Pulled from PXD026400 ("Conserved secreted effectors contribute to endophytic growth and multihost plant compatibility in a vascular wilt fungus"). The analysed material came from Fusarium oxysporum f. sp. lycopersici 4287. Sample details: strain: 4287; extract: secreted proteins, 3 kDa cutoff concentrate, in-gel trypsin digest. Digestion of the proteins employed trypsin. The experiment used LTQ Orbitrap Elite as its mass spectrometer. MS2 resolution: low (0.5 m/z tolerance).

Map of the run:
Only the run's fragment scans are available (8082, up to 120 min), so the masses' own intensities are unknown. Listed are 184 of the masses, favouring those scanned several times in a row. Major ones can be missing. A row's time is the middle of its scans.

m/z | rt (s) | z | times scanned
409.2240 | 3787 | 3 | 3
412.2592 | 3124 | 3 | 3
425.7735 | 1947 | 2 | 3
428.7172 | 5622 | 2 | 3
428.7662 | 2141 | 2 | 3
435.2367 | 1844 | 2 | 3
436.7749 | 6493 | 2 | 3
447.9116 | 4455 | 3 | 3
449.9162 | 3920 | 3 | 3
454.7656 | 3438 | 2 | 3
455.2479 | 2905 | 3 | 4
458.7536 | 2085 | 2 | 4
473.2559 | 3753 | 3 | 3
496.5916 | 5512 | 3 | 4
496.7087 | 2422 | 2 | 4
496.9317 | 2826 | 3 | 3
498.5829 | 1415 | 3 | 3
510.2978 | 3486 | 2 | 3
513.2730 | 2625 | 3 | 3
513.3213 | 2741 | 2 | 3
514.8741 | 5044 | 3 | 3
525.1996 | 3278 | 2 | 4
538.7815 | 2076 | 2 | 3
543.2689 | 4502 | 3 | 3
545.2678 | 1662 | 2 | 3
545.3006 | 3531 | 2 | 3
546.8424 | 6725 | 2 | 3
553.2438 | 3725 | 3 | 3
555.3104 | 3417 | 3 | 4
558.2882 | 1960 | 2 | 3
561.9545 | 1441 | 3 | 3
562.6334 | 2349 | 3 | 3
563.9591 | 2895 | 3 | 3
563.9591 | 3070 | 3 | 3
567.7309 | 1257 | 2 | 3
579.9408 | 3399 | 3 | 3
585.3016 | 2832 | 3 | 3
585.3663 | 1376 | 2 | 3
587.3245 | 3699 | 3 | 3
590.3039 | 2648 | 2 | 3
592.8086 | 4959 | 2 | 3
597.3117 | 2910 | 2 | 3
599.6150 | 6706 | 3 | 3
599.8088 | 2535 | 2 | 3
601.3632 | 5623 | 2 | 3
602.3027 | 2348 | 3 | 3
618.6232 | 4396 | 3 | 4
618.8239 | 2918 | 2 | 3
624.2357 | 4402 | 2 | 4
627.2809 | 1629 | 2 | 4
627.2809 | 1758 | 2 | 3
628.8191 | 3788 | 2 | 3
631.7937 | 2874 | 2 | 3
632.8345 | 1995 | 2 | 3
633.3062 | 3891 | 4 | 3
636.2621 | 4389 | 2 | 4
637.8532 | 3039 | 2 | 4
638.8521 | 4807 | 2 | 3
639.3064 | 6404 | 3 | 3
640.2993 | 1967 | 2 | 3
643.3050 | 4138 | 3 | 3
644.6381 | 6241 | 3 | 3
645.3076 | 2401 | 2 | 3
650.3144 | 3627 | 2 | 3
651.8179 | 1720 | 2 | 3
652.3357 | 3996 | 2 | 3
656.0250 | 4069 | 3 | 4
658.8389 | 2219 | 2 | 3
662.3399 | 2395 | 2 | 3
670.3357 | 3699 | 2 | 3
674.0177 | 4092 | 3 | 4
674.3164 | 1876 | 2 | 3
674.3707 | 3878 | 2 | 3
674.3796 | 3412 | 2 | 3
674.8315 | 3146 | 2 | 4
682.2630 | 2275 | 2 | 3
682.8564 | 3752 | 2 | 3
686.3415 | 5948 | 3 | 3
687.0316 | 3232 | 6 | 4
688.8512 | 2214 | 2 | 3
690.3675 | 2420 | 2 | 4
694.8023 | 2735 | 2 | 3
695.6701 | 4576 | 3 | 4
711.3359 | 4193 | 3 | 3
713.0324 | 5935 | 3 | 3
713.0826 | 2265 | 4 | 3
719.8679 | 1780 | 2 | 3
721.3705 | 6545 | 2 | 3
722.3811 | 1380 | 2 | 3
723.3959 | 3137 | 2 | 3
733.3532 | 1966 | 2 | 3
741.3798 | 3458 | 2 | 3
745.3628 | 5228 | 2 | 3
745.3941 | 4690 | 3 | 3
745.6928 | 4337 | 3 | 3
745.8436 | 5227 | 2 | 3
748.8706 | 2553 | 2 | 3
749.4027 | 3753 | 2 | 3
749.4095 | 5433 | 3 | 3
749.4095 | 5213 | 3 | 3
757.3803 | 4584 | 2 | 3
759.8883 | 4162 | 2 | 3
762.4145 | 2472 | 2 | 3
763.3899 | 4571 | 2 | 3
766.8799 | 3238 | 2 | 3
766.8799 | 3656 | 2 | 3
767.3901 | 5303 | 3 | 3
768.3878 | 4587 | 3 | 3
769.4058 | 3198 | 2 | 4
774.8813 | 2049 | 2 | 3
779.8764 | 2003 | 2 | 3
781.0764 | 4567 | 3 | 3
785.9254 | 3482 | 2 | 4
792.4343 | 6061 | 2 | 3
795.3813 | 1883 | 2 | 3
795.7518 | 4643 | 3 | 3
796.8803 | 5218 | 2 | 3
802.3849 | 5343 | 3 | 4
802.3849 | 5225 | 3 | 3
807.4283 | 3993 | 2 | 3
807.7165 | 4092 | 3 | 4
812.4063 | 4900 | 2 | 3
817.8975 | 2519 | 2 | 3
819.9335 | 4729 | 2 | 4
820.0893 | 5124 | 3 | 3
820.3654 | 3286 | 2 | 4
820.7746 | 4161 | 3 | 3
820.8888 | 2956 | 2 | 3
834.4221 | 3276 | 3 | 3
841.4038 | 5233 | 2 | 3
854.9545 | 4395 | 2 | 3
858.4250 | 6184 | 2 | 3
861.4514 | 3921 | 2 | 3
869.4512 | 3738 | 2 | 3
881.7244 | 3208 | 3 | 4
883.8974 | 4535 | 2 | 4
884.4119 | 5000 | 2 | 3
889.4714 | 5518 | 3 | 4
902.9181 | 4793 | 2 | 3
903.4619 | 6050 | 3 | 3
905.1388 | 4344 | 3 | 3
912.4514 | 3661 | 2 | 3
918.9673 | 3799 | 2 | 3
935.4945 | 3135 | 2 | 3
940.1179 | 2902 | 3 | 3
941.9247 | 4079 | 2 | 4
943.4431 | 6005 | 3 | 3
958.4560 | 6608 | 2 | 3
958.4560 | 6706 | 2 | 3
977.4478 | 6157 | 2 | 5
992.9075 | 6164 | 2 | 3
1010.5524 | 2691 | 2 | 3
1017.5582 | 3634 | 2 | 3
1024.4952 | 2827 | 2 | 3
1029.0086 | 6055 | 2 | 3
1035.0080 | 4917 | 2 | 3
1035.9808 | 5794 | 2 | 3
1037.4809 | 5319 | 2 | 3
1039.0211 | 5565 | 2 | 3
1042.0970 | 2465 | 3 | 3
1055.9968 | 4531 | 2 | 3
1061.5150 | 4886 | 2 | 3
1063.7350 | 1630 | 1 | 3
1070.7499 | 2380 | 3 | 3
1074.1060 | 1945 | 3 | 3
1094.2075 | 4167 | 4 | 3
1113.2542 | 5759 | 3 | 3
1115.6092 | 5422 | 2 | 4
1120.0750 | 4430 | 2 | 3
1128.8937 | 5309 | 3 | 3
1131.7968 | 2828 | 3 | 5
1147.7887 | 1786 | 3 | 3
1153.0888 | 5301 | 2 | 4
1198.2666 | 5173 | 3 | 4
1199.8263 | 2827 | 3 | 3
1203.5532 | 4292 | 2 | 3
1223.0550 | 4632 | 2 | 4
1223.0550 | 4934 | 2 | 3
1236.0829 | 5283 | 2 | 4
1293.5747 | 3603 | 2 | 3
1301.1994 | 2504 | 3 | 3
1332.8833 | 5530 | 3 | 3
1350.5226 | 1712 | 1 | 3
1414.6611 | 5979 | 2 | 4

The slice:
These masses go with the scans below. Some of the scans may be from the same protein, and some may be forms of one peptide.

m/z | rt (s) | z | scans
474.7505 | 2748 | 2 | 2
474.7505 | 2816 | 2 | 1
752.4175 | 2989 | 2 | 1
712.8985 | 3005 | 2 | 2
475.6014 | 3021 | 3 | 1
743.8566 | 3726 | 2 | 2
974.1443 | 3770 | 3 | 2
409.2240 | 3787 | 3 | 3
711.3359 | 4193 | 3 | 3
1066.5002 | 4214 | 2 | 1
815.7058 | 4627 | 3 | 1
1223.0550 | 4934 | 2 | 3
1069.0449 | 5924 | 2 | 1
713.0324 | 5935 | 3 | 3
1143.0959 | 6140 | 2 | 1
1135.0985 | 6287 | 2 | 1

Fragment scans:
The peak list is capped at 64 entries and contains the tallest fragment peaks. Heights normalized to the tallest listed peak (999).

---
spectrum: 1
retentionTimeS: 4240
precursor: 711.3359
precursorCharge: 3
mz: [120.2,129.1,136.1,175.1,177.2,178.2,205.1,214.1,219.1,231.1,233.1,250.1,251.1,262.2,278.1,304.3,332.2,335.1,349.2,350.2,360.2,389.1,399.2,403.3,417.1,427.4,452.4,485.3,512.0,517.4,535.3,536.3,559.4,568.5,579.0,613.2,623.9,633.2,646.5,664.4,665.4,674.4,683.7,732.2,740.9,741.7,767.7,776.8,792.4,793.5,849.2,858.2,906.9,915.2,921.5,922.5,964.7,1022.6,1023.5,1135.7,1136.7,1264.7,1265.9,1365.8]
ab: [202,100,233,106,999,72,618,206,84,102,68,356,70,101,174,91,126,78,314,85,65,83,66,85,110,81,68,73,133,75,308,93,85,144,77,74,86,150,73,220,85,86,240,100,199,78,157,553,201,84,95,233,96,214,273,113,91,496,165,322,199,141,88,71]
Proposed sequence: GFVNYADTELTEKEWSSR
Confidence: 0.99
Lower-ranked matches: none in contention
Protein: FAD-binding PCMH-type domain-containing protein (FOXG_03535, A0A0J9ULH8)
Identified fragments: 177.2 is a2, 205.1 is b2, 776.8 is y13++, 1022.6 is y8, 1135.7 is y9, 349.2 is y3, 535.3 is y4, 921.5 is y7, 683.7 is y11++, 858.2 is y14++, 136.1 is imm Y, 664.4 is y5, 915.2 is y15++, 120.2 is imm F, 792.4 is y6, 1136.7 is y9 isotope, 740.9 is y12++, 1023.5 is y8 isotope, 633.2 is y10++, 568.5 is y9++, 1264.7 is y10, 512.0 is y8++ or y13-H2O+++, 332.2 is y3-NH3, 922.5 is y7 isotope, 175.1 is y1 or y3++, 262.2 is y2, 849.2 is y14-H2O++, 536.3 is y4 isotope, 304.3 is b3, 964.7 is y16++, 1265.9 is y10 isotope, 674.4 is y11-H2O++, 623.9 is y10-H2O++, 559.4 is y9-H2O++, 350.2 is y3 isotope, 665.4 is y5 isotope, 793.5 is y6 isotope, 517.4 is y4-H2O, 646.5 is y5-H2O, 1365.8 is y11

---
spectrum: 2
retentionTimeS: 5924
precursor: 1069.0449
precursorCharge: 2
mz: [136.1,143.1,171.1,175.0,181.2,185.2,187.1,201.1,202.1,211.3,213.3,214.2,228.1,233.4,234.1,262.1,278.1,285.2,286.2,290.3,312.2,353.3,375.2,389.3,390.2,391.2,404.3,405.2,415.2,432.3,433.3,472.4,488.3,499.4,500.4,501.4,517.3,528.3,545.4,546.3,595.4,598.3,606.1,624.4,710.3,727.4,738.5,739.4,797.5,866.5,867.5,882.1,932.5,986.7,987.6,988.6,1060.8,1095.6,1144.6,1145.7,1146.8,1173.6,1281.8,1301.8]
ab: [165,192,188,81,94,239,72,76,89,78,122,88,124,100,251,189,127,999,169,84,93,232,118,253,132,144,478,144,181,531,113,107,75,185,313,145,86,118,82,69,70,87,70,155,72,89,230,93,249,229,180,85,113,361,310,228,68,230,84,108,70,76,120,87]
Proposed sequence: GLNFIPTLWNDQPLHTDR
Confidence: 0.99
Lower-ranked matches: none in contention
Protein: Asl1-like glycosyl hydrolase catalytic domain-containing protein (FOXG_00754, A0A0J9U728)
Identified fragments: 285.2 is b3, 432.3 is b4, 404.3 is a4, 738.5 is y6, 1095.6 is y9, 866.5 is y7, 143.1 is a2, 171.1 is b2, 415.2 is b4-NH3, 624.4 is y5-NH3 or b6-H2O, 391.2 is y3, 1281.8 is y10, 528.3 is y4 or b5-NH3, 433.3 is b4 isotope, 739.4 is y6 isotope, 517.3 is a5, 290.3 is y2, 545.4 is b5, 1060.8 is precursor-NH3++

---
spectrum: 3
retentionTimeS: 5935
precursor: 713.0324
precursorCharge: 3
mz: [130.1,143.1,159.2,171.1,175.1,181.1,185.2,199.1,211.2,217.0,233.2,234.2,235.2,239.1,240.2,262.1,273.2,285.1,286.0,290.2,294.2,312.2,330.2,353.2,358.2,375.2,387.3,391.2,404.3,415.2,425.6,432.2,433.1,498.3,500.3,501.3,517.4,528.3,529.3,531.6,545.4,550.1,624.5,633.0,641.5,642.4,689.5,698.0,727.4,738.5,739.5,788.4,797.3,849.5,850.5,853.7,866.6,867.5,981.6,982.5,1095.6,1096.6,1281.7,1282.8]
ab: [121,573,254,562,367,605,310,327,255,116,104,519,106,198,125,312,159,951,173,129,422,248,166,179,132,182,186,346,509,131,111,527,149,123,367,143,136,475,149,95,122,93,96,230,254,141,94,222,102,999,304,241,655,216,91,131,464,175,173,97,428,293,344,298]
Same neutral mass as scan 2, at another charge and at about the same time. Recurring here: that scan's b4, b5, y2, y3, y6, y7, y9 and y10.
Proposed sequence: GLNFIPTLWNDQPLHTDR
Confidence: 0.99
Lower-ranked matches: none in contention
Protein: Asl1-like glycosyl hydrolase catalytic domain-containing protein (FOXG_00754, A0A0J9U728)
Identified fragments: 738.5 is y6, 285.1 is b3, 797.3 is y13++, 143.1 is a2, 171.1 is b2, 432.2 is b4, 528.3 is y4, 866.6 is y7, 1095.6 is y9, 175.1 is y1, 391.2 is y3, 1281.7 is y10, 739.5 is y6 isotope, 1282.8 is y10 isotope, 1096.6 is y9 isotope, 159.2 is imm W, 641.5 is y5 or y10++, 698.0 is y11++, 849.5 is y7-NH3, 867.5 is y7 isotope, 981.6 is y8, 273.2 is y2-NH3 or b5++, 529.3 is y4 isotope, 433.1 is b4 isotope, 517.4 is a5, 415.2 is b4-NH3, 853.7 is y14++, 290.2 is y2, 545.4 is b5, 982.5 is y8 isotope, 624.5 is b6-H2O or y5-NH3, 850.5 is y7-NH3 isotope

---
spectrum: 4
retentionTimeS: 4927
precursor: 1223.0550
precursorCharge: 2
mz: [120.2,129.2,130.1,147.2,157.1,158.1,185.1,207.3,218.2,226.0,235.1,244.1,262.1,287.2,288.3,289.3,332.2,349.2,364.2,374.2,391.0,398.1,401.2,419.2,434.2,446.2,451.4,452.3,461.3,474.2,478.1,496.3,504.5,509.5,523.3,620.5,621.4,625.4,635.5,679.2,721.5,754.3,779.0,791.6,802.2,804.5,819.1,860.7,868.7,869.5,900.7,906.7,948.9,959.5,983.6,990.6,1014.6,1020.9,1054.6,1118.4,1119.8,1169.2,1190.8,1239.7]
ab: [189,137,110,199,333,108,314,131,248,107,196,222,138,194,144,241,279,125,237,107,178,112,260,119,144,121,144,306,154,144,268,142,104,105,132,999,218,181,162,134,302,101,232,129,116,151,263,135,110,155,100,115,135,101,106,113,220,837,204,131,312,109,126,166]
Proposed sequence: AIFSFNEPDNAGQADM[Oxidation]TPAYAAK
Confidence: 0.99
Lower-ranked matches: none in contention
Protein: Asl1-like glycosyl hydrolase catalytic domain-containing protein (FOXG_00754, A0A0J9U728)
Identified fragments: 620.5 is y6 or y12++, 157.1 is a2, 185.1 is b2, 452.3 is y4, 721.5 is y7, 332.2 is b3, 819.1 is y16++, 401.2 is b4-H2O, 218.2 is y2, 289.3 is y3, 1054.6 is y10, 147.2 is y1, 120.2 is imm F, 1239.7 is y12, 129.2 is y1-H2O, 523.3 is y5, 1118.4 is b10-NH3, 419.2 is b4, 983.6 is y9

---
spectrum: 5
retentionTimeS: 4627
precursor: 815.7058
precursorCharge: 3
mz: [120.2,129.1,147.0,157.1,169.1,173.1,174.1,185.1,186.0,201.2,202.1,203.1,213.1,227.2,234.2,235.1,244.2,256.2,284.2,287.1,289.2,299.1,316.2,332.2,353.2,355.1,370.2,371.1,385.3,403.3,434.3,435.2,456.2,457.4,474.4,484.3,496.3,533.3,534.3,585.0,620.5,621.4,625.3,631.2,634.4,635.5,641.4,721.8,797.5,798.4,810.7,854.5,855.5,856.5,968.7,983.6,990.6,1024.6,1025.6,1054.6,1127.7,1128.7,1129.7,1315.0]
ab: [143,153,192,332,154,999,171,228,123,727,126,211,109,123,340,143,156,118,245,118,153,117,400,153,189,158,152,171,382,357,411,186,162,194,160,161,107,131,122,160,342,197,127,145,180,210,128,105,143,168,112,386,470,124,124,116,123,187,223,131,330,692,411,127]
The same neutral mass as scan 4, at another charge, but 5 min earlier. Shared peaks include scan 4's b2, b3, y1, y3, y9 and y10.
Proposed sequence: AIFSFNEPDNAGQADM[Oxidation]TPAYAAK
Confidence: 0.90
Lower-ranked matches: none in contention
Protein: Asl1-like glycosyl hydrolase catalytic domain-containing protein (FOXG_00754, A0A0J9U728)
Identified fragments: 434.3 is y4-H2O, 620.5 is y12++ or y6, 157.1 is a2, 185.1 is b2, 147.0 is y1, 129.1 is y1-H2O, 289.2 is y3, 332.2 is b3, 120.2 is imm F, 1054.6 is y10, 983.6 is y9

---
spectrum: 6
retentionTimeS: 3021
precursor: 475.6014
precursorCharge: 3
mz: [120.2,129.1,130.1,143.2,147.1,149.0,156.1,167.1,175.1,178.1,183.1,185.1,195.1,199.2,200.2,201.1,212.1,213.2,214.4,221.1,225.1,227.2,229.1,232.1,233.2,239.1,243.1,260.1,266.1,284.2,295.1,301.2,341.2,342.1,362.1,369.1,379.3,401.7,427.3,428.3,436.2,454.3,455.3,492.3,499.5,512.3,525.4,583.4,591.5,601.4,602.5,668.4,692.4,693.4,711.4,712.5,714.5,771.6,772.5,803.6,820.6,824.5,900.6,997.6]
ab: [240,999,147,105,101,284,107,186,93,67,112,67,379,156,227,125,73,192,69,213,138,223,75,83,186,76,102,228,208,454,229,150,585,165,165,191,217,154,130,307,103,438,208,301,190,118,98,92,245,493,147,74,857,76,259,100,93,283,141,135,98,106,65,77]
Proposed sequence: AKIDPEGLFIGHK
Confidence: 0.99
Lower-ranked matches: none in contention
Protein: FAD-binding PCMH-type domain-containing protein (FOXG_03535, A0A0J9ULH8)
Identified fragments: 129.1 is y1-H2O, 341.2 is y3, 601.4 is y5, 284.2 is y2, 454.3 is y4, 428.3 is b4, 771.6 is y7, 711.4 is b7, 120.2 is imm F, 200.2 is b2, 499.5 is y9++, 301.2 is y5++ or y8+++, 602.5 is y5 isotope, 772.5 is y7 isotope, 427.3 is b12+++, 824.5 is b8, 147.1 is y1, 712.5 is b7 isotope, 525.4 is b5, 714.5 is y6, 583.4 is y5-H2O, 997.6 is y9, 239.1 is y6+++, 668.4 is y12-H2O++, 900.6 is y8

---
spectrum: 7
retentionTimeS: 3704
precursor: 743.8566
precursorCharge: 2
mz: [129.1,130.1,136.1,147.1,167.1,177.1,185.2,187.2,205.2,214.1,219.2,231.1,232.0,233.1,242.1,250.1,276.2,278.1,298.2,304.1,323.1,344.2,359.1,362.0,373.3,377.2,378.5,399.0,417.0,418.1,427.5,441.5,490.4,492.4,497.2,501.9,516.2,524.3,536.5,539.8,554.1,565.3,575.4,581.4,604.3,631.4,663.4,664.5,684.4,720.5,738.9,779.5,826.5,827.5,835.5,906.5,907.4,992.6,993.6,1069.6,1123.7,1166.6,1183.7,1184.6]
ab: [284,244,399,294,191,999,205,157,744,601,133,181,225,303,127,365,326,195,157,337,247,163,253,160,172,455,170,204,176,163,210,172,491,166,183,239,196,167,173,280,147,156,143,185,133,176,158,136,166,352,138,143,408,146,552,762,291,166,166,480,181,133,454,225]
Relative to scan 1, this peptide measures about 645.29 Da lighter. The peaks in common include scan 1's b2 and b3. Shifted by that mass: that scan's y6 to 147.1 (y1 here), y8 to 377.2 (y3 here), y9 to 490.4 (y4 here), y11 to 720.5 (y6 here).
Proposed sequence: GFVNYADTELTEK
Confidence: 0.99
Lower-ranked matches: none in contention
Protein: FAD-binding PCMH-type domain-containing protein (FOXG_03535, A0A0J9ULH8)
Identified fragments: 177.1 is a2, 906.5 is y8, 205.2 is b2, 835.5 is y7, 490.4 is y4, 1069.6 is y9, 377.2 is y3, 1183.7 is y10, 136.1 is imm Y, 720.5 is y6, 304.1 is b3, 276.2 is y2 or a3, 147.1 is y1, 907.4 is y8 isotope, 129.1 is y1-H2O, 1184.6 is y10 isotope, 581.4 is b5, 187.2 is b2-H2O, 1166.6 is y10-NH3

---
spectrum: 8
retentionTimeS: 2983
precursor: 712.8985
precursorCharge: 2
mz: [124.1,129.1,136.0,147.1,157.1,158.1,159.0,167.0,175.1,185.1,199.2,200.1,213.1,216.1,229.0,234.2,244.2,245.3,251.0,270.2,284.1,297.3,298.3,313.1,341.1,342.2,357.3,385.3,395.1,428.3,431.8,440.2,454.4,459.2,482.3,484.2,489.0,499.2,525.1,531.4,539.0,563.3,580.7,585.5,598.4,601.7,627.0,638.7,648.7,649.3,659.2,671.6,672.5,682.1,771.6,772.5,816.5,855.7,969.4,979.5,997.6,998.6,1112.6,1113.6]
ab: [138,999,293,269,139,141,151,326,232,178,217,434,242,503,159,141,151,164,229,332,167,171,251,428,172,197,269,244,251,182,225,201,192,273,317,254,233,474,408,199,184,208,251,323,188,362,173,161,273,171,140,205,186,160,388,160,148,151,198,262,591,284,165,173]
Same neutral mass as scan 6, at another charge. Recurring here: that scan's b5, y1, y2, y3, y4, y7, y9 and y9++.
Proposed sequence: AKIDPEGLFIGHK
Confidence: 0.99
Lower-ranked matches: none in contention
Protein: FAD-binding PCMH-type domain-containing protein (FOXG_03535, A0A0J9ULH8)
Identified fragments: 129.1 is y1-H2O, 997.6 is y9, 499.2 is y9++, 200.1 is b2, 313.1 is b3, 525.1 is b5, 771.6 is y7, 998.6 is y9 isotope, 147.1 is y1, 979.5 is y9-H2O, 454.4 is y4, 428.3 is b4, 341.1 is y3, 284.1 is y2, 1112.6 is y10, 772.5 is y7 isotope

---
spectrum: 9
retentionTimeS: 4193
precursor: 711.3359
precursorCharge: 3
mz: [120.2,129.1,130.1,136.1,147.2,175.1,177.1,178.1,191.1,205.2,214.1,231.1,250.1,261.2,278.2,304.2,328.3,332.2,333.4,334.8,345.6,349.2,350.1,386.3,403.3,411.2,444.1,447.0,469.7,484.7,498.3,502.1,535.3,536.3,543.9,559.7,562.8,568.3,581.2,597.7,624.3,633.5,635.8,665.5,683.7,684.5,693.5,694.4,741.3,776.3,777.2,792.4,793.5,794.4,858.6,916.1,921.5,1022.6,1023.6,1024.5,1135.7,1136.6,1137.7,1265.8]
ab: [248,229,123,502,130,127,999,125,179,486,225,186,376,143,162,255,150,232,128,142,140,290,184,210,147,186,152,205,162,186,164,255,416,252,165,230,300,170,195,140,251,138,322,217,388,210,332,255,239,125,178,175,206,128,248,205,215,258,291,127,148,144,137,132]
Same precursor as scan 1. The peaks in common include that scan's y4, y6, y7, y8, y9, y9++, y11++ and y13++.
Proposed sequence: GFVNYADTELTEKEWSSR
Confidence: 0.99
Lower-ranked matches: none in contention
Protein: FAD-binding PCMH-type domain-containing protein (FOXG_03535, A0A0J9ULH8)
Identified fragments: 177.1 is a2, 136.1 is imm Y, 205.2 is b2, 535.3 is y4, 683.7 is y11++, 349.2 is y3, 1022.6 is y8, 304.2 is b3, 120.2 is imm F, 332.2 is y3-NH3, 921.5 is y7, 581.2 is b5, 792.4 is y6, 568.3 is y9++, 1135.7 is y9, 175.1 is y1, 776.3 is y13++

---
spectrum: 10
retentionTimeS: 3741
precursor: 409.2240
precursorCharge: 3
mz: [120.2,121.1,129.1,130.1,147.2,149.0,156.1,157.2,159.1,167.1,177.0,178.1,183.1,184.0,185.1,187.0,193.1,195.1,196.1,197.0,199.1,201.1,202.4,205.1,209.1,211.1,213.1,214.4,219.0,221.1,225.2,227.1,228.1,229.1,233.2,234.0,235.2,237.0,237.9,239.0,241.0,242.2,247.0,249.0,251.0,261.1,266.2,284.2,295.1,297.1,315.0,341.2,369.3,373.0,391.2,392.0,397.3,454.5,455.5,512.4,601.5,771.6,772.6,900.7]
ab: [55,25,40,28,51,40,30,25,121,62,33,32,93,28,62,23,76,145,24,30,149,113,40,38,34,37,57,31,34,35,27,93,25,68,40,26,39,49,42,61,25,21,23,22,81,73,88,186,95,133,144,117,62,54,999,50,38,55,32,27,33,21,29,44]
Relative to scan 6, the neutral mass is about 199.13 Da lighter. Recurring here: that scan's y1, y2, y3, y5 and y7. Shifted by that mass: that scan's b4 to 229.1 (b2 here), b7 to 512.4 (b5 here).
Proposed sequence: IDPEGLFIGHK
Confidence: 0.98
Lower-ranked matches: none in contention
Protein: FAD-binding PCMH-type domain-containing protein (FOXG_03535, A0A0J9ULH8)
Identified fragments: 284.2 is y2, 341.2 is y3, 201.1 is a2, 295.1 is y8-H2O+++, 266.2 is y2-H2O, 229.1 is b2, 120.2 is imm F, 147.2 is y1, 211.1 is b2-H2O, 601.5 is y5, 512.4 is b5, 771.6 is y7

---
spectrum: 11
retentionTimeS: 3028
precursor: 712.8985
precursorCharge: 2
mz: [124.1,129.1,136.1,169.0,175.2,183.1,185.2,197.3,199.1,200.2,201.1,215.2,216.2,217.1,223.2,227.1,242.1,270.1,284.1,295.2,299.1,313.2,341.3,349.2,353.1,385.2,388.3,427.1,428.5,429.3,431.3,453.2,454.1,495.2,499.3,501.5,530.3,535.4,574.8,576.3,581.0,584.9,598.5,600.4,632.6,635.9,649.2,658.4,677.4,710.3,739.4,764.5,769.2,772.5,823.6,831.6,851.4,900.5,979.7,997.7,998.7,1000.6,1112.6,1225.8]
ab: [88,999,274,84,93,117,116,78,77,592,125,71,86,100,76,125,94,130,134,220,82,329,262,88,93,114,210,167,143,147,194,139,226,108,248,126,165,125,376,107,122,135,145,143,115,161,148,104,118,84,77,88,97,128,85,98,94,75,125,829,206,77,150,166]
Same precursor as scan 8. The peaks in common include that scan's b2, b3, b4, y2, y3, y4, y9 and y10.
Proposed sequence: AKIDPEGLFIGHK
Confidence: 0.99
Lower-ranked matches: none in contention
Protein: FAD-binding PCMH-type domain-containing protein (FOXG_03535, A0A0J9ULH8)
Identified fragments: 129.1 is y1-H2O, 997.7 is y9, 200.2 is b2, 313.2 is b3, 341.3 is y3, 454.1 is y4, 295.2 is b3-H2O, 998.7 is y9 isotope, 1225.8 is y11, 1112.6 is y10, 428.5 is b4, 284.1 is y2, 979.7 is y9-H2O, 677.4 is y12++, 183.1 is b2-NH3, 900.5 is y8

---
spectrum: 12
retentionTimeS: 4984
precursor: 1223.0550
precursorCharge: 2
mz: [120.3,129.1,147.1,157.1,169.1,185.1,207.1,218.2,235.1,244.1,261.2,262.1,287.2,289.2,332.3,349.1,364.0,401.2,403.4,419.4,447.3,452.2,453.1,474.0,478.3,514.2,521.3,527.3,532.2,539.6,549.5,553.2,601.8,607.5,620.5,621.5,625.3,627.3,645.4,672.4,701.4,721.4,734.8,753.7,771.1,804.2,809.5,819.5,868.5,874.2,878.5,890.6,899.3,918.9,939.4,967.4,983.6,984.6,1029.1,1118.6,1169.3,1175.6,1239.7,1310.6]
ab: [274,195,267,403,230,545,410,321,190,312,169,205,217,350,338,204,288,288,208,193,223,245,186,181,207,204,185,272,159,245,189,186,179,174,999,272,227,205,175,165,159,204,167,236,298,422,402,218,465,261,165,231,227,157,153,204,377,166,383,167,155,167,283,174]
Same precursor as scan 4. Shared peaks include that scan's b4, y1, y2, y3, y4, y7, y9 and y12.
Proposed sequence: AIFSFNEPDNAGQADM[Oxidation]TPAYAAK
Confidence: 0.99
Lower-ranked matches: none in contention
Protein: Asl1-like glycosyl hydrolase catalytic domain-containing protein (FOXG_00754, A0A0J9U728)
Identified fragments: 620.5 is y6, 185.1 is b2, 868.5 is y8, 157.1 is a2, 809.5 is b7, 983.6 is y9, 289.2 is y3, 332.3 is b3, 218.2 is y2, 401.2 is b4-H2O, 1239.7 is y12, 120.3 is imm F, 621.5 is y6 isotope, 147.1 is y1, 452.2 is y4, 721.4 is y7, 129.1 is y1-H2O, 419.4 is b4, 1310.6 is y13, 1118.6 is b10-NH3, 984.6 is y9 isotope, 878.5 is a8

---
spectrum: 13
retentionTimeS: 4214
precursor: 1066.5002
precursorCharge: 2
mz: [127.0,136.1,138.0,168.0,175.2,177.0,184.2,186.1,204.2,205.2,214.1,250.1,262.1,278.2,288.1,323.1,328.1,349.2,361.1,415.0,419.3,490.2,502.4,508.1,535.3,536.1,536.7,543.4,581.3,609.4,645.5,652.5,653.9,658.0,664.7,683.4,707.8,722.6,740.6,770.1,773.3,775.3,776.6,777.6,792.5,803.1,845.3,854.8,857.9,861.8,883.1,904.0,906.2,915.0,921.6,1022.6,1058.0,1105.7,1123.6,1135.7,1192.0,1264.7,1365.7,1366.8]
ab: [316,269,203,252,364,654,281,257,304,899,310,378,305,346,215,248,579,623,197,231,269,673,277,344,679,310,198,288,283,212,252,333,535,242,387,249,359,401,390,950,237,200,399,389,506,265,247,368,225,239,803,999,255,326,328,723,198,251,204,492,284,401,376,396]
The same neutral mass as scan 1, in a different charge state and at about the same time. The peaks in common include scan 1's y8, y9, y10, y11, y11++, y13++, y14++ and y15++.
Proposed sequence: GFVNYADTELTEKEWSSR
Confidence: 0.99
Lower-ranked matches: none in contention
Protein: FAD-binding PCMH-type domain-containing protein (FOXG_03535, A0A0J9ULH8)
Identified fragments: 205.2 is b2, 1022.6 is y8, 535.3 is y4, 177.0 is a2, 349.2 is y3, 792.5 is y6, 1135.7 is y9, 1264.7 is y10, 776.6 is y13++, 1366.8 is y11 isotope, 1365.7 is y11, 175.2 is y1, 652.5 is b6, 921.6 is y7, 915.0 is y15++, 262.1 is y2, 581.3 is b5, 136.1 is imm Y, 906.2 is y15-H2O++, 683.4 is y11++, 857.9 is y14++

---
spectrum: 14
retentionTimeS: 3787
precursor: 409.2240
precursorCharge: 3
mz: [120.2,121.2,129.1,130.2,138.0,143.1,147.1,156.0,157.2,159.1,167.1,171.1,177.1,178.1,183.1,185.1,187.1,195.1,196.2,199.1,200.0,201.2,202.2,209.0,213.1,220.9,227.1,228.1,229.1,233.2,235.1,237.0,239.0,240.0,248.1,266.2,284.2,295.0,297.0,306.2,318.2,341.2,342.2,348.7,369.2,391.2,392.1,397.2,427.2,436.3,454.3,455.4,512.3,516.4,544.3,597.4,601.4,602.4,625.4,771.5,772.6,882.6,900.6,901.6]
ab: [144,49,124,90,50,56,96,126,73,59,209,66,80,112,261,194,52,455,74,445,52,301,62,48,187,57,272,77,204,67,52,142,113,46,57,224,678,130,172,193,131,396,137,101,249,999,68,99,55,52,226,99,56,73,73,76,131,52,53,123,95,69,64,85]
Same precursor as scan 10. The peaks in common include that scan's b2, b5, y1, y2, y3, y5 and y7.
Proposed sequence: IDPEGLFIGHK
Confidence: 0.99
Lower-ranked matches: none in contention
Protein: FAD-binding PCMH-type domain-containing protein (FOXG_03535, A0A0J9ULH8)
Identified fragments: 284.2 is y2, 341.2 is y3, 201.2 is a2, 454.3 is y4, 266.2 is y2-H2O, 229.1 is b2, 120.2 is imm F, 601.4 is y5, 129.1 is y1-H2O, 771.5 is y7, 239.0 is y6+++, 147.1 is y1, 171.1 is y3++, 900.6 is y8, 512.3 is b5, 427.2 is a4, 625.4 is b6, 436.3 is y4-H2O, 602.4 is y5 isotope

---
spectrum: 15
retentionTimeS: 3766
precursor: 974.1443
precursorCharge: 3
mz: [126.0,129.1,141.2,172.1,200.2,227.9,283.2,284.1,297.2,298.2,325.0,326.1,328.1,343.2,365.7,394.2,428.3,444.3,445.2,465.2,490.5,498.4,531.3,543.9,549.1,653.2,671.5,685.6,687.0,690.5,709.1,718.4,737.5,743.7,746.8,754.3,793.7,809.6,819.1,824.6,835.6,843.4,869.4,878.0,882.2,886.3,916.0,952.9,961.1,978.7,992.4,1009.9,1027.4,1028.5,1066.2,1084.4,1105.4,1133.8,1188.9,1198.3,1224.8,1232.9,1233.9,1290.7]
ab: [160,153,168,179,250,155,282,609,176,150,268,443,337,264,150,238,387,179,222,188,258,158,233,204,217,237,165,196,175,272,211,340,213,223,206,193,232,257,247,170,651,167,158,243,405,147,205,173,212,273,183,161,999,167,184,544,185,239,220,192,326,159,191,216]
Proposed sequence: GNNGIAQVNPSGGSTYLNNYRPDSPSLK
Confidence: 0.90
Lower-ranked matches: none in contention
Protein: Extracellular metalloproteinase (FOXG_16612, A0A0J9W8R9)
Identified fragments: 1027.4 is y19++, 1084.4 is y20++, 326.1 is b4-NH3, 428.3 is a5, 328.1 is b7++, 978.7 is y18++, 343.2 is b4, 878.0 is y15++, 1133.8 is y21++, 531.3 is y5, 1290.7 is y11, 754.3 is b8, 172.1 is b2, 444.3 is y4, 129.1 is y1-H2O

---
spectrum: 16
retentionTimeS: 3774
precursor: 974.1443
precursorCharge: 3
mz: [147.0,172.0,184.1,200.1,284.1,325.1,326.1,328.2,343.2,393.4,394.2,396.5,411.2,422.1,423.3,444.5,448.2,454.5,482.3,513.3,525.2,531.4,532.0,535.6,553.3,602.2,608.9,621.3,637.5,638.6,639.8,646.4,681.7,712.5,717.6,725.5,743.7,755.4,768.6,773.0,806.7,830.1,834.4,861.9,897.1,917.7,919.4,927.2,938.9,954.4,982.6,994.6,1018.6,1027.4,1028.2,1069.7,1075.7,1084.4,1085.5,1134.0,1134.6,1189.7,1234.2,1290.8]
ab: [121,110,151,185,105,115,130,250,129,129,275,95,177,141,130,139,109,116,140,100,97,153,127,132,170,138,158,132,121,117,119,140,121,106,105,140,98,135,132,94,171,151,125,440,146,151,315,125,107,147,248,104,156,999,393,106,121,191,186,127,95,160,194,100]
The same precursor as scan 15 and at about the same time. Shared peaks include that scan's b2, b4, y5, y11, y19++, y20++ and y21++.
Proposed sequence: GNNGIAQVNPSGGSTYLNNYRPDSPSLK
Confidence: 0.90
Lower-ranked matches: none in contention
Protein: Extracellular metalloproteinase (FOXG_16612, A0A0J9W8R9)
Identified fragments: 1027.4 is y19++, 1084.4 is y20++, 531.4 is y5, 646.4 is y6, 725.5 is y7-H2O, 326.1 is b4-NH3, 343.2 is b4, 1134.0 is y21++, 532.0 is y9++, 834.4 is y14++, 147.0 is y1, 325.1 is b4-H2O, 172.0 is b2, 513.3 is y5-H2O, 1290.8 is y11

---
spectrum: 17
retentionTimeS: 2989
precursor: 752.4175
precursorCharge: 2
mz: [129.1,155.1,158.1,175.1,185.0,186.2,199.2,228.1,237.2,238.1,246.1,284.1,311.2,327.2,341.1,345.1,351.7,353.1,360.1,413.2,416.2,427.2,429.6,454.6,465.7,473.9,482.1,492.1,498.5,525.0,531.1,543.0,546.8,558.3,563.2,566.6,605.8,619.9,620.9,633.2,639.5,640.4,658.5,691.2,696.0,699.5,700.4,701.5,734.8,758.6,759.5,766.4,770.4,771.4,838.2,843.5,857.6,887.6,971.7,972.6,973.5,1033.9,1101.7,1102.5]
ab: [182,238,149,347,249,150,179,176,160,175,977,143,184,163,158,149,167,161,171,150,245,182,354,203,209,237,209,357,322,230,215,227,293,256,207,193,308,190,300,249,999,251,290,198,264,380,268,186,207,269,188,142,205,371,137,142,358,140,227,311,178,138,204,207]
Proposed sequence: LLGPEHVNIVADAR
Confidence: 0.99
Lower-ranked matches: none in contention
Protein: phosphoserine transaminase (FOXG_07963, A0A0J9V4M4)
Identified fragments: 639.5 is y12++, 246.1 is y2, 857.6 is y8, 429.6 is y8++, 175.1 is y1, 758.6 is y7, 696.0 is y13++, 531.1 is y5, 199.2 is a2, 158.1 is y1-NH3, 284.1 is b3, 843.5 is b8-NH3

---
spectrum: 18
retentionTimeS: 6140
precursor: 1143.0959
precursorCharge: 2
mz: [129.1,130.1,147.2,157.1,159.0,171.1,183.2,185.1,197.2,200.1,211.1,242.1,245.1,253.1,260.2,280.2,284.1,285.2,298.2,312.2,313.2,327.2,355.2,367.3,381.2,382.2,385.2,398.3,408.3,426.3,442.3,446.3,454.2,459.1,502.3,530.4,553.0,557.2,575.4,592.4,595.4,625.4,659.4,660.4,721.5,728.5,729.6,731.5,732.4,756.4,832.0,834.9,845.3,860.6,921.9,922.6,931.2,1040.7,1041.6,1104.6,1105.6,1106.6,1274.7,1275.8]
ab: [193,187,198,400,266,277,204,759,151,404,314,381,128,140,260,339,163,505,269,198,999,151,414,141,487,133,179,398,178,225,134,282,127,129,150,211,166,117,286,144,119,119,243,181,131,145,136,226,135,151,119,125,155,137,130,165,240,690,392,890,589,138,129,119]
Proposed sequence: ALIGAPSISNSGLPM[Oxidation]EGVEWLK
Confidence: 0.99
Lower-ranked matches: none in contention
Protein: Asl1-like glycosyl hydrolase catalytic domain-containing protein (FOXG_00754, A0A0J9U728)
Identified fragments: 1104.6 is y9, 185.1 is b2, 1105.6 is y9 isotope, 355.2 is b4, 157.1 is a2, 398.3 is a5, 280.2 is b3-H2O, 575.4 is y4, 446.3 is y3, 298.2 is b3, 159.0 is imm W, 260.2 is y2, 731.5 is y6, 426.3 is b5, 147.2 is y1, 129.1 is y1-H2O, 408.3 is b5-H2O, 327.2 is a4, 592.4 is b7-H2O, 860.6 is y7, 732.4 is y6 isotope, 1274.7 is y11, 1275.8 is y11 isotope

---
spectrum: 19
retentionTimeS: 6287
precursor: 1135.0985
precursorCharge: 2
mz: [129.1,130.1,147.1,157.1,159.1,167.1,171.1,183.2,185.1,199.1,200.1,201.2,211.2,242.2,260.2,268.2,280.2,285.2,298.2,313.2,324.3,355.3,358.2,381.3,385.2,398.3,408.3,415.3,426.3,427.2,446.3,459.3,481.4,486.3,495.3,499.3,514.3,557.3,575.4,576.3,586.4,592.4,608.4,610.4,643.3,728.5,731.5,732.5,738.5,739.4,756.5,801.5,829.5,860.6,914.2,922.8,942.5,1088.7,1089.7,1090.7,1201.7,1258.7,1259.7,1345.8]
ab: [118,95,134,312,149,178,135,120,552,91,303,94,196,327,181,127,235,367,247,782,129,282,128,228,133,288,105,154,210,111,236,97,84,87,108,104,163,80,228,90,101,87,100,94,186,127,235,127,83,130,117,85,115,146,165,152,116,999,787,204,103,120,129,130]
Relative to scan 18, this peptide measures about 15.99 Da lighter. The peaks in common include scan 18's b4, b5, y1, y2, y3, y4, y6 and y7. Shifted by that mass: that scan's y9 to 1088.7, y11 to 1258.7.
Proposed sequence: ALIGAPSISNSGLPMEGVEWLK
Confidence: 0.99
Lower-ranked matches: none in contention
Protein: Asl1-like glycosyl hydrolase catalytic domain-containing protein (FOXG_00754, A0A0J9U728)
Identified fragments: 1088.7 is y9, 1089.7 is y9 isotope, 185.1 is b2, 242.2 is y2-H2O, 157.1 is a2, 398.3 is a5, 355.3 is b4, 298.2 is b3, 446.3 is y3, 280.2 is b3-H2O, 731.5 is y6, 575.4 is y4, 426.3 is b5, 260.2 is y2, 167.1 is b2-H2O, 922.8 is y17++, 159.1 is imm W, 860.6 is y7, 147.1 is y1, 1345.8 is y12, 732.5 is y6 isotope, 1258.7 is y11, 129.1 is y1-H2O, 495.3 is a6, 408.3 is b5-H2O, 1201.7 is y10, 610.4 is b7, 576.3 is y4 isotope, 592.4 is b7-H2O, 557.3 is y4-H2O

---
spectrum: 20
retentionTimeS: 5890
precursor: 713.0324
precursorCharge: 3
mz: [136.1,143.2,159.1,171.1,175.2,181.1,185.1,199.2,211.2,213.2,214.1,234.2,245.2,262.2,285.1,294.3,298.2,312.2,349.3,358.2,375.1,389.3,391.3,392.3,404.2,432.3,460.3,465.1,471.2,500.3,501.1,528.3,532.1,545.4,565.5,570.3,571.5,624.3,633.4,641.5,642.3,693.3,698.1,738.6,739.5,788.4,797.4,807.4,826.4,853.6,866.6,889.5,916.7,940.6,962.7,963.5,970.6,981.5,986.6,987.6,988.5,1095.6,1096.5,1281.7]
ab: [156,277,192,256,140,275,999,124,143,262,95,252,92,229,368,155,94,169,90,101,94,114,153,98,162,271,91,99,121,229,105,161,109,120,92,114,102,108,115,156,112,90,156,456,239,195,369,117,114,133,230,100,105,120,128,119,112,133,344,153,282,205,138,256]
The same precursor as scan 3. Recurring here: that scan's y4, y6, y7, y8, y9, y10, y11++ and y14++.
Proposed sequence: GLNFIPTLWNDQPLHTDR
Confidence: 0.99
Lower-ranked matches: none in contention
Protein: Asl1-like glycosyl hydrolase catalytic domain-containing protein (FOXG_00754, A0A0J9U728)
Identified fragments: 738.6 is y6, 285.1 is b3, 143.2 is a2 or b3++, 432.3 is b4, 1281.7 is y10, 171.1 is b2, 739.5 is y6 isotope, 866.6 is y7, 1095.6 is y9, 159.1 is imm W, 528.3 is y4, 641.5 is y5 or y10++, 698.1 is y11++, 391.3 is y3, 175.2 is y1, 1096.5 is y9 isotope, 853.6 is y14++, 981.5 is y8, 545.4 is b5, 642.3 is b6

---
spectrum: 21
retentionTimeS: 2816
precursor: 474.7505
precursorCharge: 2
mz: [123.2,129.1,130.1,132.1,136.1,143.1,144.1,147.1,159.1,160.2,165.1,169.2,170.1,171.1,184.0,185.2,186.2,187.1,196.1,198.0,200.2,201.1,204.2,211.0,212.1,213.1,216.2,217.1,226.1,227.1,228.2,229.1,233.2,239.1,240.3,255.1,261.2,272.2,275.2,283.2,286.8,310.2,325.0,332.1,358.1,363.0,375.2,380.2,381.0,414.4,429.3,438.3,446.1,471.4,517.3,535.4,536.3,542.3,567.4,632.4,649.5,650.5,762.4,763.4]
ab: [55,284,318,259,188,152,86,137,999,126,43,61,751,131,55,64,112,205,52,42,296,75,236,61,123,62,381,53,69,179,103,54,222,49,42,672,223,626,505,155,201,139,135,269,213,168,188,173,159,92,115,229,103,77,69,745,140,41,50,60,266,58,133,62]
Proposed sequence: WLNPYAGK
Confidence: 0.99
Lower-ranked matches: none in contention
Protein: Asl1-like glycosyl hydrolase catalytic domain-containing protein (FOXG_00754, A0A0J9U728)
Identified fragments: 535.4 is y5, 272.2 is a2, 275.2 is y3, 130.1 is y1-NH3, 129.1 is y1-H2O, 649.5 is y6, 204.2 is y2, 438.3 is y4, 187.1 is y2-NH3, 136.1 is imm Y, 536.3 is y5 isotope, 147.1 is y1, 762.4 is y7, 186.2 is y2-H2O, 517.3 is y5-H2O, 763.4 is y7 isotope, 632.4 is y6-NH3, 650.5 is y6 isotope

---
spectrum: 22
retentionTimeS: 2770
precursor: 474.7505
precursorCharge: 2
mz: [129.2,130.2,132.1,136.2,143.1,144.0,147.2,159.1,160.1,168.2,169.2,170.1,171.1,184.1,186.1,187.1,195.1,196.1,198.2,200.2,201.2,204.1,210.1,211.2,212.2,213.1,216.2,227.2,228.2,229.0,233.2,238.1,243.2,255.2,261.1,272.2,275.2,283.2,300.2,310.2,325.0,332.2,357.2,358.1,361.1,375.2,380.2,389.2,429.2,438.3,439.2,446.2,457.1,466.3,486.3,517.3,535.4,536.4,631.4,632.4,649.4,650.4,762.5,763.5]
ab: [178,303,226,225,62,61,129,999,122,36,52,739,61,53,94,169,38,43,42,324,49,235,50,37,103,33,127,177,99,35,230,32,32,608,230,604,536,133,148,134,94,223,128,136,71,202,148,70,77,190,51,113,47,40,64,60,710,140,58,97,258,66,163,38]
Same precursor as scan 21. The peaks in common include that scan's y1, y2, y3, y4, y5, y6 and y7.
Proposed sequence: WLNPYAGK
Confidence: 0.99
Lower-ranked matches: none in contention
Protein: Asl1-like glycosyl hydrolase catalytic domain-containing protein (FOXG_00754, A0A0J9U728)
Identified fragments: 535.4 is y5, 272.2 is a2, 275.2 is y3, 130.2 is y1-NH3, 649.4 is y6, 204.1 is y2, 136.2 is imm Y, 438.3 is y4, 129.2 is y1-H2O, 187.1 is y2-NH3, 762.5 is y7, 300.2 is b2, 536.4 is y5 isotope, 147.2 is y1, 186.1 is y2-H2O, 650.4 is y6 isotope, 517.3 is y5-H2O, 631.4 is y6-H2O, 439.2 is y4 isotope, 763.5 is y7 isotope

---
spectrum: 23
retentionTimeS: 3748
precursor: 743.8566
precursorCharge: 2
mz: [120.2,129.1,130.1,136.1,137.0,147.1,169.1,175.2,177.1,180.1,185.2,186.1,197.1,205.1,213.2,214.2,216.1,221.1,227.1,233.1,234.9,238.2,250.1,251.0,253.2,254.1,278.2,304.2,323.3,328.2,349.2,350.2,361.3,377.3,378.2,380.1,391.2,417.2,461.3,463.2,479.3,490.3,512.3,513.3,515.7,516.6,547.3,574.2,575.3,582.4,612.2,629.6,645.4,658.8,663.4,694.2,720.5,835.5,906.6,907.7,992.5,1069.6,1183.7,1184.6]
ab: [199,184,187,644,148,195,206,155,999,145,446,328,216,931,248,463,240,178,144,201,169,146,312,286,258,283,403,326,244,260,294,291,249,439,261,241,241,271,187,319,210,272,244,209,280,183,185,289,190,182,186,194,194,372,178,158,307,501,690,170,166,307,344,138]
Same precursor as scan 7. Recurring here: scan 7's y1, y3, y4, y6, y7, y8, y9 and y10.
Proposed sequence: GFVNYADTELTEK
Confidence: 0.99
Lower-ranked matches: none in contention
Protein: FAD-binding PCMH-type domain-containing protein (FOXG_03535, A0A0J9ULH8)
Identified fragments: 177.1 is a2, 205.1 is b2, 906.6 is y8, 136.1 is imm Y, 835.5 is y7, 377.3 is y3, 1183.7 is y10, 304.2 is b3, 1069.6 is y9, 720.5 is y6, 490.3 is y4, 120.2 is imm F, 147.1 is y1, 129.1 is y1-H2O, 907.7 is y8 isotope, 1184.6 is y10 isotope

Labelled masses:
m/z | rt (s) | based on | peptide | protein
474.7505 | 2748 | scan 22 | WLNPYAGK | Asl1-like glycosyl hydrolase catalytic domain-containing protein (A0A0J9U728)
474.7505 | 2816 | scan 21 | WLNPYAGK | Asl1-like glycosyl hydrolase catalytic domain-containing protein (A0A0J9U728)
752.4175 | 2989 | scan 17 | LLGPEHVNIVADAR | phosphoserine transaminase (A0A0J9V4M4)
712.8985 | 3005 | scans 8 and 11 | AKIDPEGLFIGHK | FAD-binding PCMH-type domain-containing protein (A0A0J9ULH8)
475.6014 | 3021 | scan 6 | AKIDPEGLFIGHK | FAD-binding PCMH-type domain-containing protein (A0A0J9ULH8)
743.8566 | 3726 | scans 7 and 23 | GFVNYADTELTEK | FAD-binding PCMH-type domain-containing protein (A0A0J9ULH8)
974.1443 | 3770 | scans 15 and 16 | GNNGIAQVNPSGGSTYLNNYRPDSPSLK | Extracellular metalloproteinase (A0A0J9W8R9)
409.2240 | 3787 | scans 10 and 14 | IDPEGLFIGHK | FAD-binding PCMH-type domain-containing protein (A0A0J9ULH8)
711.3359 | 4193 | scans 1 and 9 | GFVNYADTELTEKEWSSR | FAD-binding PCMH-type domain-containing protein (A0A0J9ULH8)
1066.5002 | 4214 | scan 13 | GFVNYADTELTEKEWSSR | FAD-binding PCMH-type domain-containing protein (A0A0J9ULH8)
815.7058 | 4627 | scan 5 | AIFSFNEPDNAGQADM[Oxidation]TPAYAAK | Asl1-like glycosyl hydrolase catalytic domain-containing protein (A0A0J9U728)
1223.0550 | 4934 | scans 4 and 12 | AIFSFNEPDNAGQADM[Oxidation]TPAYAAK | Asl1-like glycosyl hydrolase catalytic domain-containing protein (A0A0J9U728)
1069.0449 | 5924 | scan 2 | GLNFIPTLWNDQPLHTDR | Asl1-like glycosyl hydrolase catalytic domain-containing protein (A0A0J9U728)
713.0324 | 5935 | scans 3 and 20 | GLNFIPTLWNDQPLHTDR | Asl1-like glycosyl hydrolase catalytic domain-containing protein (A0A0J9U728)
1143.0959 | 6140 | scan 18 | ALIGAPSISNSGLPM[Oxidation]EGVEWLK | Asl1-like glycosyl hydrolase catalytic domain-containing protein (A0A0J9U728)
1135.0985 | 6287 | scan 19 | ALIGAPSISNSGLPMEGVEWLK | Asl1-like glycosyl hydrolase catalytic domain-containing protein (A0A0J9U728)

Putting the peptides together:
- Scans 1, 6, 7, 8, 9, 10, 11, 13, 14 and 23: 4 peptides of FAD-binding PCMH-type domain-containing protein (FOXG_03535, A0A0J9ULH8). These scans cover residues 450-467 and 481-493 of its 499 residues.
- Scans 2, 3, 4, 5, 12, 18, 19, 20, 21 and 22: 4 peptides of Asl1-like glycosyl hydrolase catalytic domain-containing protein (FOXG_00754, A0A0J9U728). These scans cover residues 191-208, 223-245 and 250-279 of its 388 residues.